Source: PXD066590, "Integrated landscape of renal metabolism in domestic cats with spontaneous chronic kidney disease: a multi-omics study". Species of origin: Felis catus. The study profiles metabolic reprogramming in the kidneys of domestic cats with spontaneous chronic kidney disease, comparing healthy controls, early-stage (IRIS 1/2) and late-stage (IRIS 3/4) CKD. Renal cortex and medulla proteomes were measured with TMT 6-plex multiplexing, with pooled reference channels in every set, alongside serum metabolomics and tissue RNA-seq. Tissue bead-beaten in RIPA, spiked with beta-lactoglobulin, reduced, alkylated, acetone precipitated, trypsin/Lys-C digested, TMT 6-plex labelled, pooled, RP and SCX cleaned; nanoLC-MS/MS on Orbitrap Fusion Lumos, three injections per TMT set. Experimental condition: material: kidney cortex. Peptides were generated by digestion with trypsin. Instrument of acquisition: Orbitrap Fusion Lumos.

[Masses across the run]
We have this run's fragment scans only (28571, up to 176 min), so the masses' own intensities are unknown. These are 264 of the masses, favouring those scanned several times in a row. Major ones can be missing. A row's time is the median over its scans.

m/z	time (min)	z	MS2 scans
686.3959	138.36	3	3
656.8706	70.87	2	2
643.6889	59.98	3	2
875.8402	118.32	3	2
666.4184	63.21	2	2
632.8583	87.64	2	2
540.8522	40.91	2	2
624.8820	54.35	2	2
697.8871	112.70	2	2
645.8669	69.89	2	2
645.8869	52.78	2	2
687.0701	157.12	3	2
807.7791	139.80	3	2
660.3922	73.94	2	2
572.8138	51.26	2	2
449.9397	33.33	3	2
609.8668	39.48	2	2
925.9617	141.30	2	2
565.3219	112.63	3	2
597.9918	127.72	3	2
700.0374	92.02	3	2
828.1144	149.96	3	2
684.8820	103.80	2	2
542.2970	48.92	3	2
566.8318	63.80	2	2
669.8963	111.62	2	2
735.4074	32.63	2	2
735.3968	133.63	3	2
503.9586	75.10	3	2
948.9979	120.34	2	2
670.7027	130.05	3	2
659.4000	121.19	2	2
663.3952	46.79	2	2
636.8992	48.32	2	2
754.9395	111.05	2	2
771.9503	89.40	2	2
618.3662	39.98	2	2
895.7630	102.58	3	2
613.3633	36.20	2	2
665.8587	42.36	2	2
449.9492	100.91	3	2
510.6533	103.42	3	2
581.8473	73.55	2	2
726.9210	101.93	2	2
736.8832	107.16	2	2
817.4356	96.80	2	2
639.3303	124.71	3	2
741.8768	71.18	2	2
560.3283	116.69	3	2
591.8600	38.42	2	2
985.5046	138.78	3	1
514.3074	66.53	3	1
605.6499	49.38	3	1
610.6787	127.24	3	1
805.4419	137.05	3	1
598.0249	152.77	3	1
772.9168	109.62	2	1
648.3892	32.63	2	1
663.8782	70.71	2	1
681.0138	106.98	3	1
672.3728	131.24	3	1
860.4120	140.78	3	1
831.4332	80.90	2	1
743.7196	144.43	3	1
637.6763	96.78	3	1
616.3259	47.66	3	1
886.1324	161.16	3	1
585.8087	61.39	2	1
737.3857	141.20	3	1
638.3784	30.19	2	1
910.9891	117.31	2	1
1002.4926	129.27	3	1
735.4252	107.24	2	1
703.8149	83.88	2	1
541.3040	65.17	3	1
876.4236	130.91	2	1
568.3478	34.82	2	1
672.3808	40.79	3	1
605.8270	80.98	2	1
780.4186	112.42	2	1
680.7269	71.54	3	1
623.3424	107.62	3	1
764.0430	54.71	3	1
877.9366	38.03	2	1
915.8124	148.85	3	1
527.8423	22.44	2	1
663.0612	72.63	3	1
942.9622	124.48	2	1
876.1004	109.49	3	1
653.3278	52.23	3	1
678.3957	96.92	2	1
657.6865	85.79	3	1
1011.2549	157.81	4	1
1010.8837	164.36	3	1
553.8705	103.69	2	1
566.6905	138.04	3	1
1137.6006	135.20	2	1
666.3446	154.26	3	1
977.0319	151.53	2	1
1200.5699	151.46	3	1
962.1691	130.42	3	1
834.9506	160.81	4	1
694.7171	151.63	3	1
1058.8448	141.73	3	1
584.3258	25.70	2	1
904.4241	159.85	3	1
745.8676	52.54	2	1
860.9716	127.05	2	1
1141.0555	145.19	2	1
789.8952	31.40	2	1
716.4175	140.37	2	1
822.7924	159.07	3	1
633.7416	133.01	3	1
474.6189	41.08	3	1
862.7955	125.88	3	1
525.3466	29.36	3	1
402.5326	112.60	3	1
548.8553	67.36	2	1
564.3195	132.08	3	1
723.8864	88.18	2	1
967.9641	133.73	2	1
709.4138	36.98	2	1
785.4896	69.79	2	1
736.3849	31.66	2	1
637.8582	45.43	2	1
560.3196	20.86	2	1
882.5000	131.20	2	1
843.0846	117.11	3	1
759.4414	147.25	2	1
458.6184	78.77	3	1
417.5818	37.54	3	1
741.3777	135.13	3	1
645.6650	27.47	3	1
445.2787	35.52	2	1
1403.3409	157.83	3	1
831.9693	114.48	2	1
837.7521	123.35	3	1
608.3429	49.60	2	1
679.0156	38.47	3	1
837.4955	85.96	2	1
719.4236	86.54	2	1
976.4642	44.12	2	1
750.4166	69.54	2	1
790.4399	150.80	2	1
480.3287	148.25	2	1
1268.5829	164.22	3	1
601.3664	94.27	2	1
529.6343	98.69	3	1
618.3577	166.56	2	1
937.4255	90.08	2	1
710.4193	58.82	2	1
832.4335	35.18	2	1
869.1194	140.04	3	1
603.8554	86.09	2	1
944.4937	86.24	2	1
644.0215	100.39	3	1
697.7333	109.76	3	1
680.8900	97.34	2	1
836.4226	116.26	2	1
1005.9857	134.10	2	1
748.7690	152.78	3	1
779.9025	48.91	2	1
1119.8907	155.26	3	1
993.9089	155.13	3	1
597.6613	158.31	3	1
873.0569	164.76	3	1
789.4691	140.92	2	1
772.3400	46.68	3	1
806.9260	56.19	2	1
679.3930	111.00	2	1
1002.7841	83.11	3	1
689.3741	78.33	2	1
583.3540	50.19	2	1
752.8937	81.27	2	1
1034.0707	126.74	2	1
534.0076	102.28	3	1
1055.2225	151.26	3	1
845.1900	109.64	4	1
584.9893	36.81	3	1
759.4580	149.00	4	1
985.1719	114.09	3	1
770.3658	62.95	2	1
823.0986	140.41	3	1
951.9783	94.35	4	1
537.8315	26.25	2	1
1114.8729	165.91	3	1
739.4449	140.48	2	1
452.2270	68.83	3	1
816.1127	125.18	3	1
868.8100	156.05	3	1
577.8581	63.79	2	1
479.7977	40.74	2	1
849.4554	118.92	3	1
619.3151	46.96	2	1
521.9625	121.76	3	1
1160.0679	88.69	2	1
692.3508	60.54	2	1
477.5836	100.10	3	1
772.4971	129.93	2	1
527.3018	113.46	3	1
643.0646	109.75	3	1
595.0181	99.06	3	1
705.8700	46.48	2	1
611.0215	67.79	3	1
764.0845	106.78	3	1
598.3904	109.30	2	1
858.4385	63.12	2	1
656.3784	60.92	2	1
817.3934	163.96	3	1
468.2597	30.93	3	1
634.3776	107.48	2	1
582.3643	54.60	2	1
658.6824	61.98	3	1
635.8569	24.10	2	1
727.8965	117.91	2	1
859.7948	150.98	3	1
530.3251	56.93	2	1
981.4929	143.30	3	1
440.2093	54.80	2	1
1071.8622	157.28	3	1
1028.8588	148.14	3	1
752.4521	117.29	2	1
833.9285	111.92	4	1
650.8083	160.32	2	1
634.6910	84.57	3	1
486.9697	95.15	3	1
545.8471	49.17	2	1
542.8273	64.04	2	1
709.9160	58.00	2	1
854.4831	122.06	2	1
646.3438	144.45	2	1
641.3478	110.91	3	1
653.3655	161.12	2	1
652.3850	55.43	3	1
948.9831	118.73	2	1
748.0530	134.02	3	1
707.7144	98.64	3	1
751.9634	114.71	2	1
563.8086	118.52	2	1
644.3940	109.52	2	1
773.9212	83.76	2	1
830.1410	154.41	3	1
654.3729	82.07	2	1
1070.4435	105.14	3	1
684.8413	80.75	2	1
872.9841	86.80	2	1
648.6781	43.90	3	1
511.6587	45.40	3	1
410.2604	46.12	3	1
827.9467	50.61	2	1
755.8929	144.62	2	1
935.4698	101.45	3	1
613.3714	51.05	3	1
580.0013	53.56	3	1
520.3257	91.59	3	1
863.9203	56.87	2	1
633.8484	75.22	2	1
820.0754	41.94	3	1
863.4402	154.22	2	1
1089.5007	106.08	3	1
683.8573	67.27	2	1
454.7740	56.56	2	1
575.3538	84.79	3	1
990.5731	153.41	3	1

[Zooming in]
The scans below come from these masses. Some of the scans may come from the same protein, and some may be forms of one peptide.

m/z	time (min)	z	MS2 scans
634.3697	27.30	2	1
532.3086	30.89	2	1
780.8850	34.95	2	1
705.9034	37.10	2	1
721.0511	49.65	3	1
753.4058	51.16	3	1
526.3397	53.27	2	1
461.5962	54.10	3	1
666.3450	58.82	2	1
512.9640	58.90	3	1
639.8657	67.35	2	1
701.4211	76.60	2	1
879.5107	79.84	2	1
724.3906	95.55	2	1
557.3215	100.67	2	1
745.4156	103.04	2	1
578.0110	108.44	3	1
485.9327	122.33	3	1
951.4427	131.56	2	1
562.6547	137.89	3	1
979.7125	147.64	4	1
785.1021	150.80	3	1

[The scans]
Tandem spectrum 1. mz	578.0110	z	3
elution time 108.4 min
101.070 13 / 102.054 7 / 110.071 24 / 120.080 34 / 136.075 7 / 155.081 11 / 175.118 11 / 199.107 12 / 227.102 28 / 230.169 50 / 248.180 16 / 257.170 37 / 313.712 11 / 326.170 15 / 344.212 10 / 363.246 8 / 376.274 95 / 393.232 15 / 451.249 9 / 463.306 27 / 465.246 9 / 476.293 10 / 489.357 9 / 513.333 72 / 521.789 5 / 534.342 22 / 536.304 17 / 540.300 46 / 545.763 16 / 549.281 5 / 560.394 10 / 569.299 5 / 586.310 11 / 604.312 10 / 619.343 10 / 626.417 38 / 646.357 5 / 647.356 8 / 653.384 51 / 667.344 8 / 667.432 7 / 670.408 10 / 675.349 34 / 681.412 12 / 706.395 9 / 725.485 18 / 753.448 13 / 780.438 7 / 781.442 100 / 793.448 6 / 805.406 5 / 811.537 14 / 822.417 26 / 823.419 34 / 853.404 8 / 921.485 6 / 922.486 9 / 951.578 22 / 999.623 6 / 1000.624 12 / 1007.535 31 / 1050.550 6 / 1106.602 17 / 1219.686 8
Sequence: (tmt)-YFLQPEVLHK(tmt)
Conf.: almost certain, 99%
From: Neutral cholesterol ester hydrolase 1 (NCEH1, A0ABI7WPK8)
Identified fragments:
* 101.07 = imm. Q
* 102.05 = imm. E
* 110.07 = imm. H
* 120.08 = imm. F
* 136.08 = imm. Y
* 199.11 = internal PE-CO
* 227.10 = internal PE
* 230.17 = intact tag
* 257.17 = y2^2+
* 313.71 = y3^2+
* 326.17 = internal PEV
* 363.25 = y4^2+
* 376.27 = y1
* 393.23 = b1
* 476.29 = y6^2+
* 513.33 = y2
* 540.30 = b2
* 626.42 = y3
* 653.38 = b3
* 725.49 = y4
* 753.45 = a4
* 781.44 = b4
* 951.58 = y6
* 1007.54 = b6
* 1106.60 = b7
* 1219.69 = b8

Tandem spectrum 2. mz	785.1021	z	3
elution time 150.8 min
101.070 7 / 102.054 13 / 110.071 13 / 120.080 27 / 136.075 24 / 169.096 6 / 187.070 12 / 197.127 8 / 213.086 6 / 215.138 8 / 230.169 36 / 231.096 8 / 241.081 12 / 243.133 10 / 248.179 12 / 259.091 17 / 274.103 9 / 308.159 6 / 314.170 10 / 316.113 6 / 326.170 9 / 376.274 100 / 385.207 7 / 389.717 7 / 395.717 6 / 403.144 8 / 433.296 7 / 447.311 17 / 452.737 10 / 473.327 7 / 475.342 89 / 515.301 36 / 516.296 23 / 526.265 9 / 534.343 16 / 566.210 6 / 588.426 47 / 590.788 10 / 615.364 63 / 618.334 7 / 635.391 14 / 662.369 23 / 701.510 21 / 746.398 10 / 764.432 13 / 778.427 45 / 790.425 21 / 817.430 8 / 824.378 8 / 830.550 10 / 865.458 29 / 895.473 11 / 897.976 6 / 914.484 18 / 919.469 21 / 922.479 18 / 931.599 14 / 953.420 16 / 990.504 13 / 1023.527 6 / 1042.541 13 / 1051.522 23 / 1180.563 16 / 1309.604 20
Sequence: (tmt)-ASGAVYSGEEELTELLVK(tmt)
Conf.: almost certain, 99%
From: sphinganine-1-phosphate aldolase (SGPL1, A0ABI7XME8)
Identified fragments:
* 102.05 = imm. E
* 136.08 = imm. Y
* 187.07 = internal GE
* 197.13 = internal LT-H2O
* 213.09 = internal TE-H2O
* 215.14 = internal LT
* 230.17 = intact tag
* 231.10 = internal TE
* 241.08 = internal EE-H2O
* 243.13 = internal EL
* 259.09 = internal EE
* 274.10 = internal SGE
* 316.11 = internal GEE
* 376.27 = y1
* 403.14 = internal SGEE
* 475.34 = y2
* 516.30 = b4
* 588.43 = y3
* 615.36 = b5
* 701.51 = y4
* 778.43 = b6
* 830.55 = y5
* 865.46 = b7
* 922.48 = b8
* 931.60 = y6
* 1023.53 = a9
* 1051.52 = b9
* 1180.56 = b10
* 1309.60 = b11

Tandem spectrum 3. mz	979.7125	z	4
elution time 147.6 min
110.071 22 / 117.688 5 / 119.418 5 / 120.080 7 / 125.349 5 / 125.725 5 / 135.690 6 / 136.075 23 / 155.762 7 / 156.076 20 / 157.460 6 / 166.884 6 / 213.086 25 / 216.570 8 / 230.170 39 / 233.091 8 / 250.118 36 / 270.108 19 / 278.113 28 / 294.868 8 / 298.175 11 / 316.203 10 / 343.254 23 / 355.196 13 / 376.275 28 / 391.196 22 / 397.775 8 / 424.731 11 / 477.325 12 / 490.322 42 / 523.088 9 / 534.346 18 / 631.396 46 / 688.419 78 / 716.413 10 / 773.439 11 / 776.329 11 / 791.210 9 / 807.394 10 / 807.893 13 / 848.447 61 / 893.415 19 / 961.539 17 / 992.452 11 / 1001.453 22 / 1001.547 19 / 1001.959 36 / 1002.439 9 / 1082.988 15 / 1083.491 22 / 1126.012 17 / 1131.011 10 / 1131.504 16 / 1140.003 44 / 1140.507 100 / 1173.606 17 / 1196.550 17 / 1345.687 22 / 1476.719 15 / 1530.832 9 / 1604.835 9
Sequence: (tmt)-LFPEGLDQTDMHGDSEYNIM(ox)FGPDIC(cam)GPGTK(tmt)
Conf.: almost certain, 99%
From: Calreticulin (CALR, A0ABI8ARZ6)
Identified fragments:
* 110.07 = imm. H
* 120.08 = imm. F
* 136.08 = imm. Y
* 213.09 = internal PD
* 230.17 = intact tag
* 250.12 = internal YN-CO
* 270.11 = internal GPD
* 278.11 = internal YN
* 316.20 = y4^2+
* 343.25 = b1
* 376.28 = y1
* 391.20 = internal YNI
* 424.73 = y6^2+
* 477.33 = y2
* 490.32 = b2
* 534.35 = y3
* 631.40 = y4
* 688.42 = y5
* 716.41 = b4
* 773.44 = b5
* 807.39 = b12^2+
* 807.89 = b12^2+ iso1
* 848.45 = y6
* 893.42 = b14^2+
* 961.54 = y7
* 992.45 = b16-H2O^2+
* 1001.45 = b16^2+
* 1001.55 = b7
* 1001.96 = b16^2+ iso1
* 1082.99 = b17^2+
* 1083.49 = b17^2+ iso1
* 1131.01 = b18-H2O^2+
* 1131.50 = b18-NH3^2+
* 1140.00 = b18^2+
* 1140.51 = b18^2+ iso1
* 1173.61 = y9
* 1196.55 = b19^2+
* 1345.69 = b10
* 1476.72 = b11

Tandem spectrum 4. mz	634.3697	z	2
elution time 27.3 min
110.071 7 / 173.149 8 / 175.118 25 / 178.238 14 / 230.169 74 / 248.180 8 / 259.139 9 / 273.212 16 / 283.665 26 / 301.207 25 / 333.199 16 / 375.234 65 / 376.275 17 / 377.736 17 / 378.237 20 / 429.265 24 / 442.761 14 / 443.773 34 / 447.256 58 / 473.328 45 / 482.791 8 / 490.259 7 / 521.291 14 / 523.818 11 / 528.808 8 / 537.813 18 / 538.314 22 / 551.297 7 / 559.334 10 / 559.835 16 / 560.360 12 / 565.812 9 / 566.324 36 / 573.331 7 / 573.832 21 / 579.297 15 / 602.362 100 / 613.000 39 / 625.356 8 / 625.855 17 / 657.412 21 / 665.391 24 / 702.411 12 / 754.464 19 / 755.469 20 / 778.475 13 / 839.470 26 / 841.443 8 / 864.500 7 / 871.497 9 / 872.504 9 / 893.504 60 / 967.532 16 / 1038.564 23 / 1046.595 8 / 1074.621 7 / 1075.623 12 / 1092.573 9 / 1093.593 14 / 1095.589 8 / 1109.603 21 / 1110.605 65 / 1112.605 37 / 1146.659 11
Sequence: (tmt)-AQHVLDVTR
Conf.: almost certain, 99%
From: Deoxyribonuclease-2-alpha (DNASE2, A0ABI8ARS7)
Identified fragments:
* 110.07 = imm. H
* 175.12 = y1
* 230.17 = intact tag
* 259.14 = y2-NH3
* 273.21 = a1
* 301.21 = b1
* 333.20 = b4^2+
* 375.23 = y3
* 429.27 = b2
* 447.26 = b6^2+
* 490.26 = y4
* 566.32 = b3
* 625.36 = p-H2O^2+
* 625.86 = p-NH3^2+
* 665.39 = b4
* 702.41 = y6
* 778.48 = b5
* 839.47 = y7
* 893.50 = b6
* 967.53 = y8
Probably co-isolated: (tmt)-SK(tmt)PDTSAPPSPK(tmt) (3+), giving y1 376.28, y2 473.33, y3 560.36, y4 657.41, y5 754.46, b6 1074.62

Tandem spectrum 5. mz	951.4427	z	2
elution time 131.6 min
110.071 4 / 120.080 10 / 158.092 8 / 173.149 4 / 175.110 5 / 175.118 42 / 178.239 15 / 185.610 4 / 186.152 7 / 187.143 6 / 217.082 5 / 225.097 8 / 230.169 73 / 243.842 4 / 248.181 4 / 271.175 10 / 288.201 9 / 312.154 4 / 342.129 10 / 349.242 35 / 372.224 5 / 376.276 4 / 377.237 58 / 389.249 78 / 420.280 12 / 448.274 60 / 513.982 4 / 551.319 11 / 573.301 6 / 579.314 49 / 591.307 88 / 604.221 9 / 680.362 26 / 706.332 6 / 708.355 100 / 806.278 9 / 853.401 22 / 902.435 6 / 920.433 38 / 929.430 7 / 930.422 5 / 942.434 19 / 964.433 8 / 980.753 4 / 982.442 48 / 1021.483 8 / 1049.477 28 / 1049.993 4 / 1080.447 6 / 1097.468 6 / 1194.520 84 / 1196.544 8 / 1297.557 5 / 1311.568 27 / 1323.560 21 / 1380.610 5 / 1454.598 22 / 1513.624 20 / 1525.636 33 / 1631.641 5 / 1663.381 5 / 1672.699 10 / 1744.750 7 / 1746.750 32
Sequence: (tmt)-FAMEPDEFDSDTLR
Conf.: almost certain, 99%
From: Protein disulfide-isomerase (PDIA4, A0ABI8A4T8)
Identified fragments:
* 120.08 = imm. F
* 158.09 = y1-NH3
* 175.12 = y1
* 217.08 = internal DT
* 230.17 = intact tag
* 271.18 = y2-NH3
* 288.20 = y2
* 342.13 = internal EPD
* 349.24 = a1
* 372.22 = y3-NH3
* 377.24 = b1
* 389.25 = y3
* 420.28 = a2
* 448.27 = b2
* 551.32 = a3
* 573.30 = y5-H2O
* 579.31 = b3
* 591.31 = y5
* 604.22 = internal PDEFD
* 680.36 = a4
* 706.33 = y6
* 708.36 = b4
* 853.40 = y7
* 920.43 = b6
* 942.43 = p-H2O^2+
* 964.43 = y8-H2O
* 982.44 = y8
* 1021.48 = a7
* 1049.48 = b7
* 1080.45 = y9-NH3
* 1097.47 = y9
* 1194.52 = y10
* 1196.54 = b8
* 1311.57 = b9
* 1323.56 = y11
* 1454.60 = y12
* 1513.62 = b11
* 1525.64 = y13

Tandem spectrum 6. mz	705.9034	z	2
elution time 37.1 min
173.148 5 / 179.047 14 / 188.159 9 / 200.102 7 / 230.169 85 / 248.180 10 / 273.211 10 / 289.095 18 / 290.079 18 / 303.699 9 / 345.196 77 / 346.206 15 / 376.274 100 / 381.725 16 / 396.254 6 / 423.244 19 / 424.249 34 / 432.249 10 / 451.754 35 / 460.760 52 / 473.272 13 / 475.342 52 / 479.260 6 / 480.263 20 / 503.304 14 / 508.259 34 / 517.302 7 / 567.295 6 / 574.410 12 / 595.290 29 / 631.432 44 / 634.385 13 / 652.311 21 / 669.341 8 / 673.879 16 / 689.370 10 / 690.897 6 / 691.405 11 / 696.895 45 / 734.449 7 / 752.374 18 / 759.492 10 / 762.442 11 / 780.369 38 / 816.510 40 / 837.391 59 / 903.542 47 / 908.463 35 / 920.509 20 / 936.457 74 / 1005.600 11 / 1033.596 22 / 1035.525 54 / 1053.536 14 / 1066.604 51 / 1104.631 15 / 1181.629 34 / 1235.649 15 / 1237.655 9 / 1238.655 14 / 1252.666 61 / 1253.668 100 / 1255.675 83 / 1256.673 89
Sequence: (tmt)-DYSGQGVVK(tmt)
Conf.: almost certain, 99%
From: WD repeat domain 1 (WDR1, A0ABI7ZXA9)
Identified fragments:
* 230.17 = intact tag
* 345.20 = b1
* 376.27 = y1
* 475.34 = y2
* 480.26 = a2
* 508.26 = b2
* 567.30 = a3
* 574.41 = y3
* 595.29 = b3
* 631.43 = y4
* 652.31 = b4
* 696.90 = p-H2O^2+
* 752.37 = a5
* 759.49 = y5
* 780.37 = b5
* 816.51 = y6
* 837.39 = b6
* 903.54 = y7
* 908.46 = a7
* 936.46 = b7
* 1035.53 = b8
* 1066.60 = y8

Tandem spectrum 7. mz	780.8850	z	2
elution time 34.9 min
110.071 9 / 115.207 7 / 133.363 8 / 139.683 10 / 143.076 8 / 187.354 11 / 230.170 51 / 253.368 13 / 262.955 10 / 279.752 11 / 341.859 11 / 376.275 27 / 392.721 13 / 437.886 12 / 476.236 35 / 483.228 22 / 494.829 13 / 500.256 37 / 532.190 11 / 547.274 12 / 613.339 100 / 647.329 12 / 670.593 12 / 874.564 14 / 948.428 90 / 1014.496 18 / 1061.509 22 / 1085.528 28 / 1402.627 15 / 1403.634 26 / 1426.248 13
Sequence: (tmt)-MDATANDIPNNR
Conf.: highly likely, 90%
From: Protein disulfide-isomerase (PDIA4, A0ABI8A4T8)
Identified fragments:
* 230.17 = intact tag
* 476.24 = b2
* 483.23 = y4-NH3
* 500.26 = y4
* 547.27 = b3
* 613.34 = y5
* 948.43 = b7
* 1014.50 = y9
* 1061.51 = b8
* 1085.53 = y10

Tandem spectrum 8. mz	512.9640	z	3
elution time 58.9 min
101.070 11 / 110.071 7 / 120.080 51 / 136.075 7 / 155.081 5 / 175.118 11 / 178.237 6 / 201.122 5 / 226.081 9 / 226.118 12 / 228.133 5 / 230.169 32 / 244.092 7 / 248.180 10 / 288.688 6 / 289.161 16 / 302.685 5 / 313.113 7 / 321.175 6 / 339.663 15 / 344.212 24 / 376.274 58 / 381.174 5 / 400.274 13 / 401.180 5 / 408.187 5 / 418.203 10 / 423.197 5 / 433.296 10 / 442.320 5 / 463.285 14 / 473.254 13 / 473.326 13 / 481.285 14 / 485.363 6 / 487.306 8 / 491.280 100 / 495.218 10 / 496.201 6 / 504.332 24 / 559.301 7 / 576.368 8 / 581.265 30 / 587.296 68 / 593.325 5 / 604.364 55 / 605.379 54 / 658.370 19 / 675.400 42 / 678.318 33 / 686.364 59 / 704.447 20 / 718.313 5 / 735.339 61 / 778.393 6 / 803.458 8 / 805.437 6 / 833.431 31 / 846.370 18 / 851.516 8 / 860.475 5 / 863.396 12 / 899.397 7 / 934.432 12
Sequence: (tmt)-DQNVFVTQK(tmt)
Conf.: almost certain, 99%
From: Collagen type VI alpha 3 chain (COL6A3, A0ABI7X184)
Identified fragments:
* 101.07 = imm. Q
* 120.08 = imm. F
* 230.17 = intact tag
* 344.21 = y4-NH3^2+
* 376.27 = y1
* 473.25 = b2
* 487.31 = y2-NH3
* 504.33 = y2
* 559.30 = a3
* 587.30 = b3
* 605.38 = y3
* 658.37 = a4
* 686.36 = b4
* 704.45 = y4
* 805.44 = a5
* 833.43 = b5
* 851.52 = y5

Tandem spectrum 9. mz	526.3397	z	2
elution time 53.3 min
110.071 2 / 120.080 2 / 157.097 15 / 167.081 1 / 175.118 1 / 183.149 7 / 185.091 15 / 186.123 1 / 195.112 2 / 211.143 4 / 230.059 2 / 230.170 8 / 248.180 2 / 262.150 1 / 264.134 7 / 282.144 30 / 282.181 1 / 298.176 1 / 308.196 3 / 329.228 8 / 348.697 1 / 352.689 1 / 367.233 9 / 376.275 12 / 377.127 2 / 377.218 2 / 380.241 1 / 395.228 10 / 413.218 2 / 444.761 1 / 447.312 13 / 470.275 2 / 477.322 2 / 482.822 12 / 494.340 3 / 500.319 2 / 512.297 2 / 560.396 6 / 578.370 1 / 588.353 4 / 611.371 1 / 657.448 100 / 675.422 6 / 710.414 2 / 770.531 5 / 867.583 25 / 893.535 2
Sequence: SPPIPLAK(tmt)
Conf.: almost certain, 99%
From: Protein disulfide-isomerase (PDIA4, A0ABI8A4T8)
Identified fragments:
* 157.10 = a2
* 167.08 = b2-H2O
* 183.15 = internal PI-CO
* 185.09 = b2
* 195.11 = internal PP
* 211.14 = internal PI
* 230.17 = intact tag
* 264.13 = b3-H2O
* 282.14 = b3
* 282.18 = internal PLA
* 308.20 = internal PPI
* 329.23 = y4^2+
* 367.23 = a4
* 376.28 = y1
* 377.22 = b4-H2O
* 395.23 = b4
* 447.31 = y2
* 482.82 = y7^2+
* 560.40 = y3
* 657.45 = y4
* 770.53 = y5
* 867.58 = y6

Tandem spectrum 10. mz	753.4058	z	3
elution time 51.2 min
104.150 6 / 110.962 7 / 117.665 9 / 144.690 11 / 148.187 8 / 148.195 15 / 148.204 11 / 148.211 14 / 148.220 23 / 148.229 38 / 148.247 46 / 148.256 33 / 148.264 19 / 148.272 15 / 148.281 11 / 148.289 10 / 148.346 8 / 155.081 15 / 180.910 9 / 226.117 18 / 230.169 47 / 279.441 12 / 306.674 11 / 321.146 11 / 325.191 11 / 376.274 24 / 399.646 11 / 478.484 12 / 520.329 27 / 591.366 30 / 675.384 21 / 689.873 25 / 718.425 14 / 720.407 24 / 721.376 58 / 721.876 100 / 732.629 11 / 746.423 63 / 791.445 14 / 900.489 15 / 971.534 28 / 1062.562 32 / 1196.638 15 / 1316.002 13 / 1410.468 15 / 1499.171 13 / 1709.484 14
Sequence: (tmt)-SSLTGAPGAPGAPSSAEAGSK(tmt)
Conf.: almost certain, 99%
From: Centrosomal protein 43 (CCR6, A0ABI7YVG6)
Identified fragments:
* 226.12 = internal GAP
* 230.17 = intact tag
* 376.27 = y1
* 520.33 = y3
* 591.37 = y4
* 675.38 = b5
* 718.43 = a6
* 720.41 = y5
* 746.42 = b6
* 791.45 = y6
* 900.49 = b8
* 971.53 = b9
* 1062.56 = y9
* 1196.64 = b12

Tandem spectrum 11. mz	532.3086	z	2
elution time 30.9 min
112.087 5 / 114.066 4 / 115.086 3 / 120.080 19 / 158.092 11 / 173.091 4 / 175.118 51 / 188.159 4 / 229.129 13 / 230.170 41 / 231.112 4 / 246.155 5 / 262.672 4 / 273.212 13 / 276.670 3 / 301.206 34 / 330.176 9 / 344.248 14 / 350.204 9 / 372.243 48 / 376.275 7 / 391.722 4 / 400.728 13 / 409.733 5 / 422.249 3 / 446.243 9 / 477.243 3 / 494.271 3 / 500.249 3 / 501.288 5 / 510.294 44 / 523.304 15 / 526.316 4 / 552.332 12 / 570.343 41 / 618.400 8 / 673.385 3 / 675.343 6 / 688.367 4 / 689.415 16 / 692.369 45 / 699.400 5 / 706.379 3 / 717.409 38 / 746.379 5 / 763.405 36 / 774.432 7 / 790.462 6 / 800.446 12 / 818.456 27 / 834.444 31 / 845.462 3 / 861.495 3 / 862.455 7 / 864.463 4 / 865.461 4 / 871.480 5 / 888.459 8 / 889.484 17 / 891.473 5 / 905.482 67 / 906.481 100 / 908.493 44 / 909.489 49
Sequence: unassigned

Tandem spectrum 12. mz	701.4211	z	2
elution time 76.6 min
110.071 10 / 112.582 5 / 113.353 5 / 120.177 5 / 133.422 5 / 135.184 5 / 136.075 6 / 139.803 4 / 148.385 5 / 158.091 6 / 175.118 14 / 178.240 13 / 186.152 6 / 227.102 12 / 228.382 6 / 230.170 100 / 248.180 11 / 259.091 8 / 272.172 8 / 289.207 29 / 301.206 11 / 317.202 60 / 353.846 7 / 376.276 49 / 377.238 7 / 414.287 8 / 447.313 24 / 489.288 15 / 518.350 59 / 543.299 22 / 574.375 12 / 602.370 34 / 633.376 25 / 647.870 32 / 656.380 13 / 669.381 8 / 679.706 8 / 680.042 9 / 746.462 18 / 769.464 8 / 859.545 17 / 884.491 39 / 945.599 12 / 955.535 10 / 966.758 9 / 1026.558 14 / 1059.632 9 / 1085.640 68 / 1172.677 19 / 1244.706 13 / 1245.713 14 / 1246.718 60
Sequence: (tmt)-SPELLDAAK(tmt)
Conf.: almost certain, 99%
From: N-acylglucosamine 2-epimerase (RENBP, A0ABI7VT83)
Identified fragments:
* 227.10 = internal PE
* 230.17 = intact tag
* 289.21 = a1
* 317.20 = b1
* 376.28 = y1
* 447.31 = y2
* 518.35 = y3
* 543.30 = b3
* 633.38 = y4
* 656.38 = b4
* 746.46 = y5
* 769.46 = b5
* 859.55 = y6
* 884.49 = b6
* 955.54 = b7
* 1026.56 = b8
* 1085.64 = y8

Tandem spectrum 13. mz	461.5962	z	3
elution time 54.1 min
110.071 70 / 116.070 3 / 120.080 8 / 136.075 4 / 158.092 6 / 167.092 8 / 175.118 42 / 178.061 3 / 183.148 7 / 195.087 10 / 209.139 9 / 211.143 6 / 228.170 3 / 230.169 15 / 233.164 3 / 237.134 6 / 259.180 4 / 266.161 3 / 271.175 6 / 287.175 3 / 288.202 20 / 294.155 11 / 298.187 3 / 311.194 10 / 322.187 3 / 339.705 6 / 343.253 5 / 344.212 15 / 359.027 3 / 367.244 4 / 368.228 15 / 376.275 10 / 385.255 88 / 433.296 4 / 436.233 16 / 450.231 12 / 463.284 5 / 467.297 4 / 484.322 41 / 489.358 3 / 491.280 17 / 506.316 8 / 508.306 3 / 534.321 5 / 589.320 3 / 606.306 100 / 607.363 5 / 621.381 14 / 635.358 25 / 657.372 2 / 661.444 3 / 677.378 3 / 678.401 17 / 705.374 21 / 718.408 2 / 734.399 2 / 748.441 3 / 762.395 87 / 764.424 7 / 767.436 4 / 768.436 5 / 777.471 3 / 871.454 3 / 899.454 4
Sequence: (tmt)-NFDVGHVPIR
Conf.: almost certain, 99%
From: Methionine aminopeptidase 2 (METAP2, A0ABI7ZX71)
Identified fragments:
* 110.07 = imm. H
* 120.08 = imm. F
* 158.09 = y1-NH3
* 167.09 = internal GH-CO
* 175.12 = y1
* 183.15 = internal PI-CO
* 195.09 = internal GH
* 209.14 = internal HV-CO
* 211.14 = internal PI
* 230.17 = intact tag
* 237.13 = internal HV
* 271.18 = y2-NH3
* 288.20 = y2
* 294.16 = internal VGH
* 311.19 = y5^2+
* 339.71 = y6^2+
* 344.21 = b1
* 367.24 = y3-H2O
* 368.23 = y3-NH3
* 385.26 = y3
* 450.23 = b6^2+
* 463.28 = a2
* 467.30 = y4-NH3
* 484.32 = y4
* 491.28 = b2
* 606.31 = b3
* 621.38 = y5
* 677.38 = a4
* 678.40 = y6
* 705.37 = b4
* 734.40 = a5
* 762.40 = b5
* 777.47 = y7
* 871.45 = a6
* 899.45 = b6

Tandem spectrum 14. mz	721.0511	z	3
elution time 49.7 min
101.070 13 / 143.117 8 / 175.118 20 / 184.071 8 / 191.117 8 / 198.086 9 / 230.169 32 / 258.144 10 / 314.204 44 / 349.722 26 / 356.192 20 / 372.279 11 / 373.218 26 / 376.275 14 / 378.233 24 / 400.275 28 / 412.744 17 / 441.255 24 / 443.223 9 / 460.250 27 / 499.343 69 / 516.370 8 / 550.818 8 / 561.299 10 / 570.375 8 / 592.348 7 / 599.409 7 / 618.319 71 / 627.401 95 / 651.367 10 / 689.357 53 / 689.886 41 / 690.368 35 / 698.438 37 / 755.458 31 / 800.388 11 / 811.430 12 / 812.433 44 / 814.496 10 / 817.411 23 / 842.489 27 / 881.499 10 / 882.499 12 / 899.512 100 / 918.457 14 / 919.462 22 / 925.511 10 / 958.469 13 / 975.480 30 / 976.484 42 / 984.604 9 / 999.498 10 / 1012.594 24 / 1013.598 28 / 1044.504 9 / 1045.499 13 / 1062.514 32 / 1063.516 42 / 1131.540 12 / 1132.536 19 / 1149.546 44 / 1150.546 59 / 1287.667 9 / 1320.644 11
Sequence: (tmt)-GLVQAGSGLSSGTQAGTSPTR
Conf.: almost certain, 99%
From: Coiled-coil domain containing 51 (CCDC51, A0ABI8ALV5)
Identified fragments:
* 101.07 = imm. Q
* 175.12 = y1
* 230.17 = intact tag
* 258.14 = internal SGL
* 356.19 = y3-NH3
* 372.28 = a2
* 373.22 = y3
* 400.28 = b2
* 443.22 = y4-NH3
* 460.25 = y4
* 499.34 = b3
* 561.30 = y5
* 599.41 = a4
* 618.32 = y6
* 627.40 = b4
* 689.36 = y7
* 698.44 = b5
* 755.46 = b6
* 800.39 = y8-NH3
* 814.50 = a7
* 817.41 = y8
* 842.49 = b7
* 881.50 = b8-H2O
* 899.51 = b8
* 918.46 = y9
* 975.48 = y10
* 984.60 = a9
* 1012.59 = b9
* 1013.60 = b9 iso1
* 1044.50 = y11-H2O
* 1062.51 = y11
* 1063.52 = y11 iso1
* 1131.54 = y12-H2O
* 1149.55 = y12
* 1150.55 = y12 iso1

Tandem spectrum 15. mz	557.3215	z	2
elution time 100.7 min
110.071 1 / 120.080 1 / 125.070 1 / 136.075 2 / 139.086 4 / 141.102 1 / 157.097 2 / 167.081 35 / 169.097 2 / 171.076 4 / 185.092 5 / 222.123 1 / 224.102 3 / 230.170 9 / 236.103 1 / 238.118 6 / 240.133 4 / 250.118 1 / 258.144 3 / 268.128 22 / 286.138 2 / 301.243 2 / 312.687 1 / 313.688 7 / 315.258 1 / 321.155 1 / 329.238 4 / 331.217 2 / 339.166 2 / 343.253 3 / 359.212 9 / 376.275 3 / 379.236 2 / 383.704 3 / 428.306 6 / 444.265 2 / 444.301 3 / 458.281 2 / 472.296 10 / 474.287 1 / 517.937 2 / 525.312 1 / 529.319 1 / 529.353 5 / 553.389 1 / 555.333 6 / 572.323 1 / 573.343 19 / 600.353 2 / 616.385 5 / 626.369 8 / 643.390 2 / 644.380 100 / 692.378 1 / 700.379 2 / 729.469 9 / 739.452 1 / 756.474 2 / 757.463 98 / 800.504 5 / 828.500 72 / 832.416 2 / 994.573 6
Sequence: unassigned

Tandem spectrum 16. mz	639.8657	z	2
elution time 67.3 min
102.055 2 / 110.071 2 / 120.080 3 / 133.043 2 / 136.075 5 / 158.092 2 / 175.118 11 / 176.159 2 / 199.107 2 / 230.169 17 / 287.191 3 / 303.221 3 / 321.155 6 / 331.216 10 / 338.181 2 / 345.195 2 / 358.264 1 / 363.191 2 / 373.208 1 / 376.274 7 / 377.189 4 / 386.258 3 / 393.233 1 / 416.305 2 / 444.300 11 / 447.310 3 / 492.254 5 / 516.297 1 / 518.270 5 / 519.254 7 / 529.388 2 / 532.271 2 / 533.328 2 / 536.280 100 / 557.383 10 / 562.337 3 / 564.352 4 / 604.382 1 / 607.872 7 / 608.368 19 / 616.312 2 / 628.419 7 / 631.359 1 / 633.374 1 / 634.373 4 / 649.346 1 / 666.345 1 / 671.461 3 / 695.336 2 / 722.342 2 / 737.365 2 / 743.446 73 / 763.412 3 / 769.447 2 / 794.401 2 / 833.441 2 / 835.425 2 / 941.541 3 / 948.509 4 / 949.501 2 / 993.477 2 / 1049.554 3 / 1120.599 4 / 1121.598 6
Sequence: (tmt)-TLLADPTYR
Conf.: almost certain, 99%
From: Stress-induced-phosphoprotein 1 (STIP1, A0ABI8AM07)
Identified fragments:
* 136.08 = imm. Y
* 158.09 = y1-NH3
* 175.12 = y1
* 199.11 = internal PT
* 230.17 = intact tag
* 303.22 = a1
* 321.16 = y2-NH3
* 331.22 = b1
* 338.18 = y2
* 416.31 = a2
* 444.30 = b2
* 518.27 = y4-H2O
* 519.25 = y4-NH3
* 529.39 = a3
* 536.28 = y4
* 557.38 = b3
* 628.42 = b4
* 722.34 = y6
* 743.45 = b5
* 835.43 = y7
* 941.54 = b7
* 948.51 = y8

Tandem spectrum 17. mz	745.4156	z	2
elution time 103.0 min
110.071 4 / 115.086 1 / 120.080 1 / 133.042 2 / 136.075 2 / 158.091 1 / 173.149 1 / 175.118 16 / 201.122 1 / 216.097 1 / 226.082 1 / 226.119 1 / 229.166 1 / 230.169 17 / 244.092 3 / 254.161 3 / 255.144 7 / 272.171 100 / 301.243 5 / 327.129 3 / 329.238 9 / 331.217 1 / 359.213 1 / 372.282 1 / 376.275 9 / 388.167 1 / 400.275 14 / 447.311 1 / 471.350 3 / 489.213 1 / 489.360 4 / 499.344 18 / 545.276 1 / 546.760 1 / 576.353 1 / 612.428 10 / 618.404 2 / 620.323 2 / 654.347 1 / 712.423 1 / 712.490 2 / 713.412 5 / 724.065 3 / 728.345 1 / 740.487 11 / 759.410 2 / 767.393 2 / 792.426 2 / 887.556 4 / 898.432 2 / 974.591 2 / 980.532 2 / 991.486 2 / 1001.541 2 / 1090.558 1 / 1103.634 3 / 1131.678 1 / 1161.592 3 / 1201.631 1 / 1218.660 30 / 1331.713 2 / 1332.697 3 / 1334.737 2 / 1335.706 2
Sequence: (tmt)-VAVIQFSEDPR
Conf.: almost certain, 99%
From: Collagen type VI alpha 3 chain (COL6A3, A0ABI7X184)
Identified fragments:
* 120.08 = imm. F
* 158.09 = y1-NH3
* 175.12 = y1
* 230.17 = intact tag
* 254.16 = y2-H2O
* 255.14 = y2-NH3
* 272.17 = y2
* 301.24 = a1
* 329.24 = b1
* 372.28 = a2
* 400.28 = b2
* 471.35 = a3
* 499.34 = b3
* 612.43 = b4
* 712.49 = a5
* 740.49 = b5
* 887.56 = b6
* 974.59 = b7
* 991.49 = y8
* 1090.56 = y9
* 1103.63 = b8
* 1161.59 = y10
* 1201.63 = b9-NH3
* 1218.66 = b9
Probably co-isolated: (tmt)-EFNFMHGVGM(ox)TYEAK(tmt) (3+), giving y1 376.28, y2 447.31, y3 576.35, b3 620.32, b4 767.39, b5 898.43

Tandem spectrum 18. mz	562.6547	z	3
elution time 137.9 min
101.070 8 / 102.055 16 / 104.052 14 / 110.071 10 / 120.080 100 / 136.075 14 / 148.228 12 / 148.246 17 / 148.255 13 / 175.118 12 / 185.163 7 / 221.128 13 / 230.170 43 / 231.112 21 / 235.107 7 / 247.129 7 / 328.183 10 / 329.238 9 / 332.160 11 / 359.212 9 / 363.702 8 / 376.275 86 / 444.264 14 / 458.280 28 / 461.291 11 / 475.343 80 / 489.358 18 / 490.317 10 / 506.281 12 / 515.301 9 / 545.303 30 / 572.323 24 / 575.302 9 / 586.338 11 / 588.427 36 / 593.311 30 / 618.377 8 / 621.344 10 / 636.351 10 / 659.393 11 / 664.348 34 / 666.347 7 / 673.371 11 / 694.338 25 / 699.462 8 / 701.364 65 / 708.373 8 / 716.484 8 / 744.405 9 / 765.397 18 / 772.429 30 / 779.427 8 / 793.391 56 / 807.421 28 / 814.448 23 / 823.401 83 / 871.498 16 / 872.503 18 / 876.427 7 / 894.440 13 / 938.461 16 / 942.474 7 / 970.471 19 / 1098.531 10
Sequence: (tmt)-LDYSDFQIVK(tmt)
Conf.: almost certain, 99%
From: Acylphosphatase (A0ABI7YCE7)
Identified fragments:
* 101.07 = imm. Q
* 120.08 = imm. F
* 136.08 = imm. Y
* 230.17 = intact tag
* 376.28 = y1
* 458.28 = b2
* 475.34 = y2
* 588.43 = y3
* 621.34 = b3
* 699.46 = y4-NH3
* 708.37 = b4
* 716.48 = y4
* 823.40 = b5
* 942.47 = a6
* 970.47 = b6
* 1098.53 = b7

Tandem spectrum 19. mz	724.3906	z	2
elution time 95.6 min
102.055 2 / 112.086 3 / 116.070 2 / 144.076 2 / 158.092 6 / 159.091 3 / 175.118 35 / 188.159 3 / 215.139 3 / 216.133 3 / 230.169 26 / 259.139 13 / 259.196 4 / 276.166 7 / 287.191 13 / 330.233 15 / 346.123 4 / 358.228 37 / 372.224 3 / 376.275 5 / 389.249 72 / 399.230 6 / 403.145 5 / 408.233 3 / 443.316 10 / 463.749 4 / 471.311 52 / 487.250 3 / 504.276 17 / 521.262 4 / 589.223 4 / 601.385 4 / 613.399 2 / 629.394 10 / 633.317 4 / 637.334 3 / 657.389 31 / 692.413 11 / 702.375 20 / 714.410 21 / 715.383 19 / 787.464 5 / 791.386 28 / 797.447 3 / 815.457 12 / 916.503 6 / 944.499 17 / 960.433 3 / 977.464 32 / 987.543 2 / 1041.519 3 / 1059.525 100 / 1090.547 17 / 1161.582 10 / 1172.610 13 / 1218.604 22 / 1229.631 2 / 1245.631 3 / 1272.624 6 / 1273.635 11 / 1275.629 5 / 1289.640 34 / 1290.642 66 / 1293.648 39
Sequence: (tmt)-GALWGTEDITR
Conf.: almost certain, 99%
From: Aspartate dehydrogenase domain-containing protein (A0ABI8AL06)
Identified fragments:
* 102.06 = imm. E
* 112.09 = imm. R-NH3
* 158.09 = y1-NH3
* 159.09 = imm. W
* 175.12 = y1
* 215.14 = internal IT
* 230.17 = intact tag
* 259.14 = y2-NH3
* 259.20 = a1
* 276.17 = y2
* 287.19 = b1
* 330.23 = a2
* 346.12 = internal TED
* 358.23 = b2
* 372.22 = y3-NH3
* 389.25 = y3
* 403.15 = internal GTED
* 443.32 = a3
* 471.31 = b3
* 487.25 = y4-NH3
* 504.28 = y4
* 629.39 = a4
* 633.32 = y5
* 657.39 = b4
* 714.41 = b5
* 715.38 = p-H2O^2+
* 787.46 = a6
* 791.39 = y7
* 797.45 = b6-H2O
* 815.46 = b6
* 916.50 = a7
* 944.50 = b7
* 960.43 = y8-NH3
* 977.46 = y8
* 1041.52 = b8-H2O
* 1059.53 = b8
* 1090.55 = y9
* 1161.58 = y10
* 1172.61 = b9

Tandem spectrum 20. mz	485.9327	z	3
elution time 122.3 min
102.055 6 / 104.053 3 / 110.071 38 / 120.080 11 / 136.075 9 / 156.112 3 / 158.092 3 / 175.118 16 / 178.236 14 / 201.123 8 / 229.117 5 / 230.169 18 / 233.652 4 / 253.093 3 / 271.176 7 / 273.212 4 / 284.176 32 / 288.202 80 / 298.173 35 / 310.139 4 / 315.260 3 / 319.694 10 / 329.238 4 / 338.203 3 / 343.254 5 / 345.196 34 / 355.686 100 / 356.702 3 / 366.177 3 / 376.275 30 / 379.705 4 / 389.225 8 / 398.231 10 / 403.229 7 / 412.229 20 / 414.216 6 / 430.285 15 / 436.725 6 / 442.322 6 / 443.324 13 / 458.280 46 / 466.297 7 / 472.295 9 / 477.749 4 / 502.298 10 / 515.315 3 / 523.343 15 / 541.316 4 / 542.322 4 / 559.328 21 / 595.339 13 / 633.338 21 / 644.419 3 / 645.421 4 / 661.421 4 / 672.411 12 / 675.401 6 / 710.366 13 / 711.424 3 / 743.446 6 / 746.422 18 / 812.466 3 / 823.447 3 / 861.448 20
Sequence: (tmt)-DLHDLMVDLR
Conf.: almost certain, 99%
From: Coiled-coil domain containing 51 (CCDC51, A0ABI8ALV5)
Identified fragments:
* 104.05 = imm. M
* 110.07 = imm. H
* 158.09 = y1-NH3
* 175.12 = y1
* 201.12 = internal DL-CO
* 229.12 = internal DL
* 230.17 = intact tag
* 253.09 = internal HD
* 271.18 = y2-NH3
* 288.20 = y2
* 298.17 = b3^2+
* 345.20 = b1
* 355.69 = b4^2+
* 366.18 = internal LHD
* 403.23 = y3
* 412.23 = b5^2+
* 430.29 = a2
* 458.28 = b2
* 477.75 = b6^2+
* 502.30 = y4
* 595.34 = b3
* 633.34 = y5
* 710.37 = b4
* 746.42 = y6
* 823.45 = b5
* 861.45 = y7

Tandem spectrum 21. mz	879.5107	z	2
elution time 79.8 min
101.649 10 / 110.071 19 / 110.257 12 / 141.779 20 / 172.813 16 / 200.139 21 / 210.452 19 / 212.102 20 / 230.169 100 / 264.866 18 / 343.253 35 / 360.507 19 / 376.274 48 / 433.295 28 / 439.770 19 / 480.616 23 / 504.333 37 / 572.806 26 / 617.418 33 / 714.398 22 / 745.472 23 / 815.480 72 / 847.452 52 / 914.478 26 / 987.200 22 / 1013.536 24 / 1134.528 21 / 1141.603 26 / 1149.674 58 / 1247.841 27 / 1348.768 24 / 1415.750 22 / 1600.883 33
Sequence: (tmt)-LQGEGAEVQLAGK(tmt)
Conf.: almost certain, 99%
From: L-serine deaminase (SDSL, A0ABI7XTK5)
Identified fragments:
* 230.17 = intact tag
* 343.25 = b1
* 376.27 = y1
* 433.30 = y2
* 504.33 = y3
* 617.42 = y4
* 714.40 = b5
* 745.47 = y5
* 914.48 = b7
* 1013.54 = b8
* 1141.60 = b9
* 1415.75 = y12

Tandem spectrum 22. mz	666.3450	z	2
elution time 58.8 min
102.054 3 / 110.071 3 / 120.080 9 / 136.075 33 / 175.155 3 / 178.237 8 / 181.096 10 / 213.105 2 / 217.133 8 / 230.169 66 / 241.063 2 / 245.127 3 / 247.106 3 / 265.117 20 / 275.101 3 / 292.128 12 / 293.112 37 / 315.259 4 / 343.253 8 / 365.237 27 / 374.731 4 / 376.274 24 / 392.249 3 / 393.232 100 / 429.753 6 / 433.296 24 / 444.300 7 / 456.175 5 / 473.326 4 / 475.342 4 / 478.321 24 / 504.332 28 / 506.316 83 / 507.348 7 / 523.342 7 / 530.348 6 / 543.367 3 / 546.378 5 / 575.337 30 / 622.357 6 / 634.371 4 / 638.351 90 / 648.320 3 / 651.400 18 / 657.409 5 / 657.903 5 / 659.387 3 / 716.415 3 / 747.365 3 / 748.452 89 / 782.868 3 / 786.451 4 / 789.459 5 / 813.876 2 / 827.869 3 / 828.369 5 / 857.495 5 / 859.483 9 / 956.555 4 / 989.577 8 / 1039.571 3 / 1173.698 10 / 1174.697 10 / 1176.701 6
Sequence: YEYQPFAGK(tmt)
Conf.: almost certain, 99%
From: WD repeat domain 1 (WDR1, A0ABI7ZXA9)
Identified fragments:
* 102.05 = imm. E
* 120.08 = imm. F
* 136.08 = imm. Y
* 230.17 = intact tag
* 265.12 = a2
* 275.10 = b2-H2O
* 293.11 = b2
* 374.73 = y5^2+
* 376.27 = y1
* 433.30 = y2
* 456.18 = b3
* 504.33 = y3
* 634.37 = y4-NH3
* 651.40 = y4
* 748.45 = y5
* 859.48 = y6-NH3
* 1039.57 = y7

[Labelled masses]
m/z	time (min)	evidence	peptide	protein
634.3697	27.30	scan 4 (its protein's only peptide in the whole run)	(tmt)-AQHVLDVTR	DNASE2 (rests on one peptide)
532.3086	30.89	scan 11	unknown	-
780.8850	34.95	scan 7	(tmt)-MDATANDIPNNR	PDIA4
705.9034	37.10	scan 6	(tmt)-DYSGQGVVK(tmt)	WDR1
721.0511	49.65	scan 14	(tmt)-GLVQAGSGLSSGTQAGTSPTR	CCDC51
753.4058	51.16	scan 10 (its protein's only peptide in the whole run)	(tmt)-SSLTGAPGAPGAPSSAEAGSK(tmt)	CCR6 (rests on one peptide)
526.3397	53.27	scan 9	SPPIPLAK(tmt)	PDIA4
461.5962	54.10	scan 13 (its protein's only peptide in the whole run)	(tmt)-NFDVGHVPIR	METAP2 (rests on one peptide)
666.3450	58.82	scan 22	YEYQPFAGK(tmt)	WDR1
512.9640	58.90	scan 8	(tmt)-DQNVFVTQK(tmt)	COL6A3
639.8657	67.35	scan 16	(tmt)-TLLADPTYR	STIP1
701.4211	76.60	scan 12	(tmt)-SPELLDAAK(tmt)	RENBP
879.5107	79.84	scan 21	(tmt)-LQGEGAEVQLAGK(tmt)	SDSL
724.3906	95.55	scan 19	(tmt)-GALWGTEDITR	Aspartate dehydrogenase domain-containing protein (A0ABI8AL06)
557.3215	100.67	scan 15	unknown	-
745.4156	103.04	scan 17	(tmt)-VAVIQFSEDPR	COL6A3
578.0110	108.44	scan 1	(tmt)-YFLQPEVLHK(tmt)	NCEH1
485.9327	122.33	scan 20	(tmt)-DLHDLMVDLR	CCDC51
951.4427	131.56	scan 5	(tmt)-FAMEPDEFDSDTLR	PDIA4
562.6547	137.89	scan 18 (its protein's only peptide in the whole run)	(tmt)-LDYSDFQIVK(tmt)	Acylphosphatase (A0ABI7YCE7) (rests on one peptide)
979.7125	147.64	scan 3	(tmt)-LFPEGLDQTDMHGDSEYNIM(ox)FGPDIC(cam)GPGTK(tmt)	CALR
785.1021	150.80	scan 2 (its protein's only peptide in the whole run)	(tmt)-ASGAVYSGEEELTELLVK(tmt)	SGPL1 (rests on one peptide)

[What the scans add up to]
- Scans 5, 7 and 9: 3 peptides of Protein disulfide-isomerase (PDIA4, A0ABI8A4T8). These scans cover residues 377-384, 636-649 and 733-744 of its 795 residues.
- Scans 6 and 22: 2 peptides of WD repeat domain 1 (WDR1, A0ABI7ZXA9). These scans cover residues 96-104 and 397-405 of its 606 residues.
- Scans 8 and 17: 2 peptides of Collagen type VI alpha 3 chain (COL6A3, A0ABI7X184). These scans cover residues 1065-1075 and 1642-1650 of its 2972 residues.
- Scans 14 and 20: 2 peptides of Coiled-coil domain containing 51 (CCDC51, A0ABI8ALV5). These scans cover residues 282-312 of its 431 residues.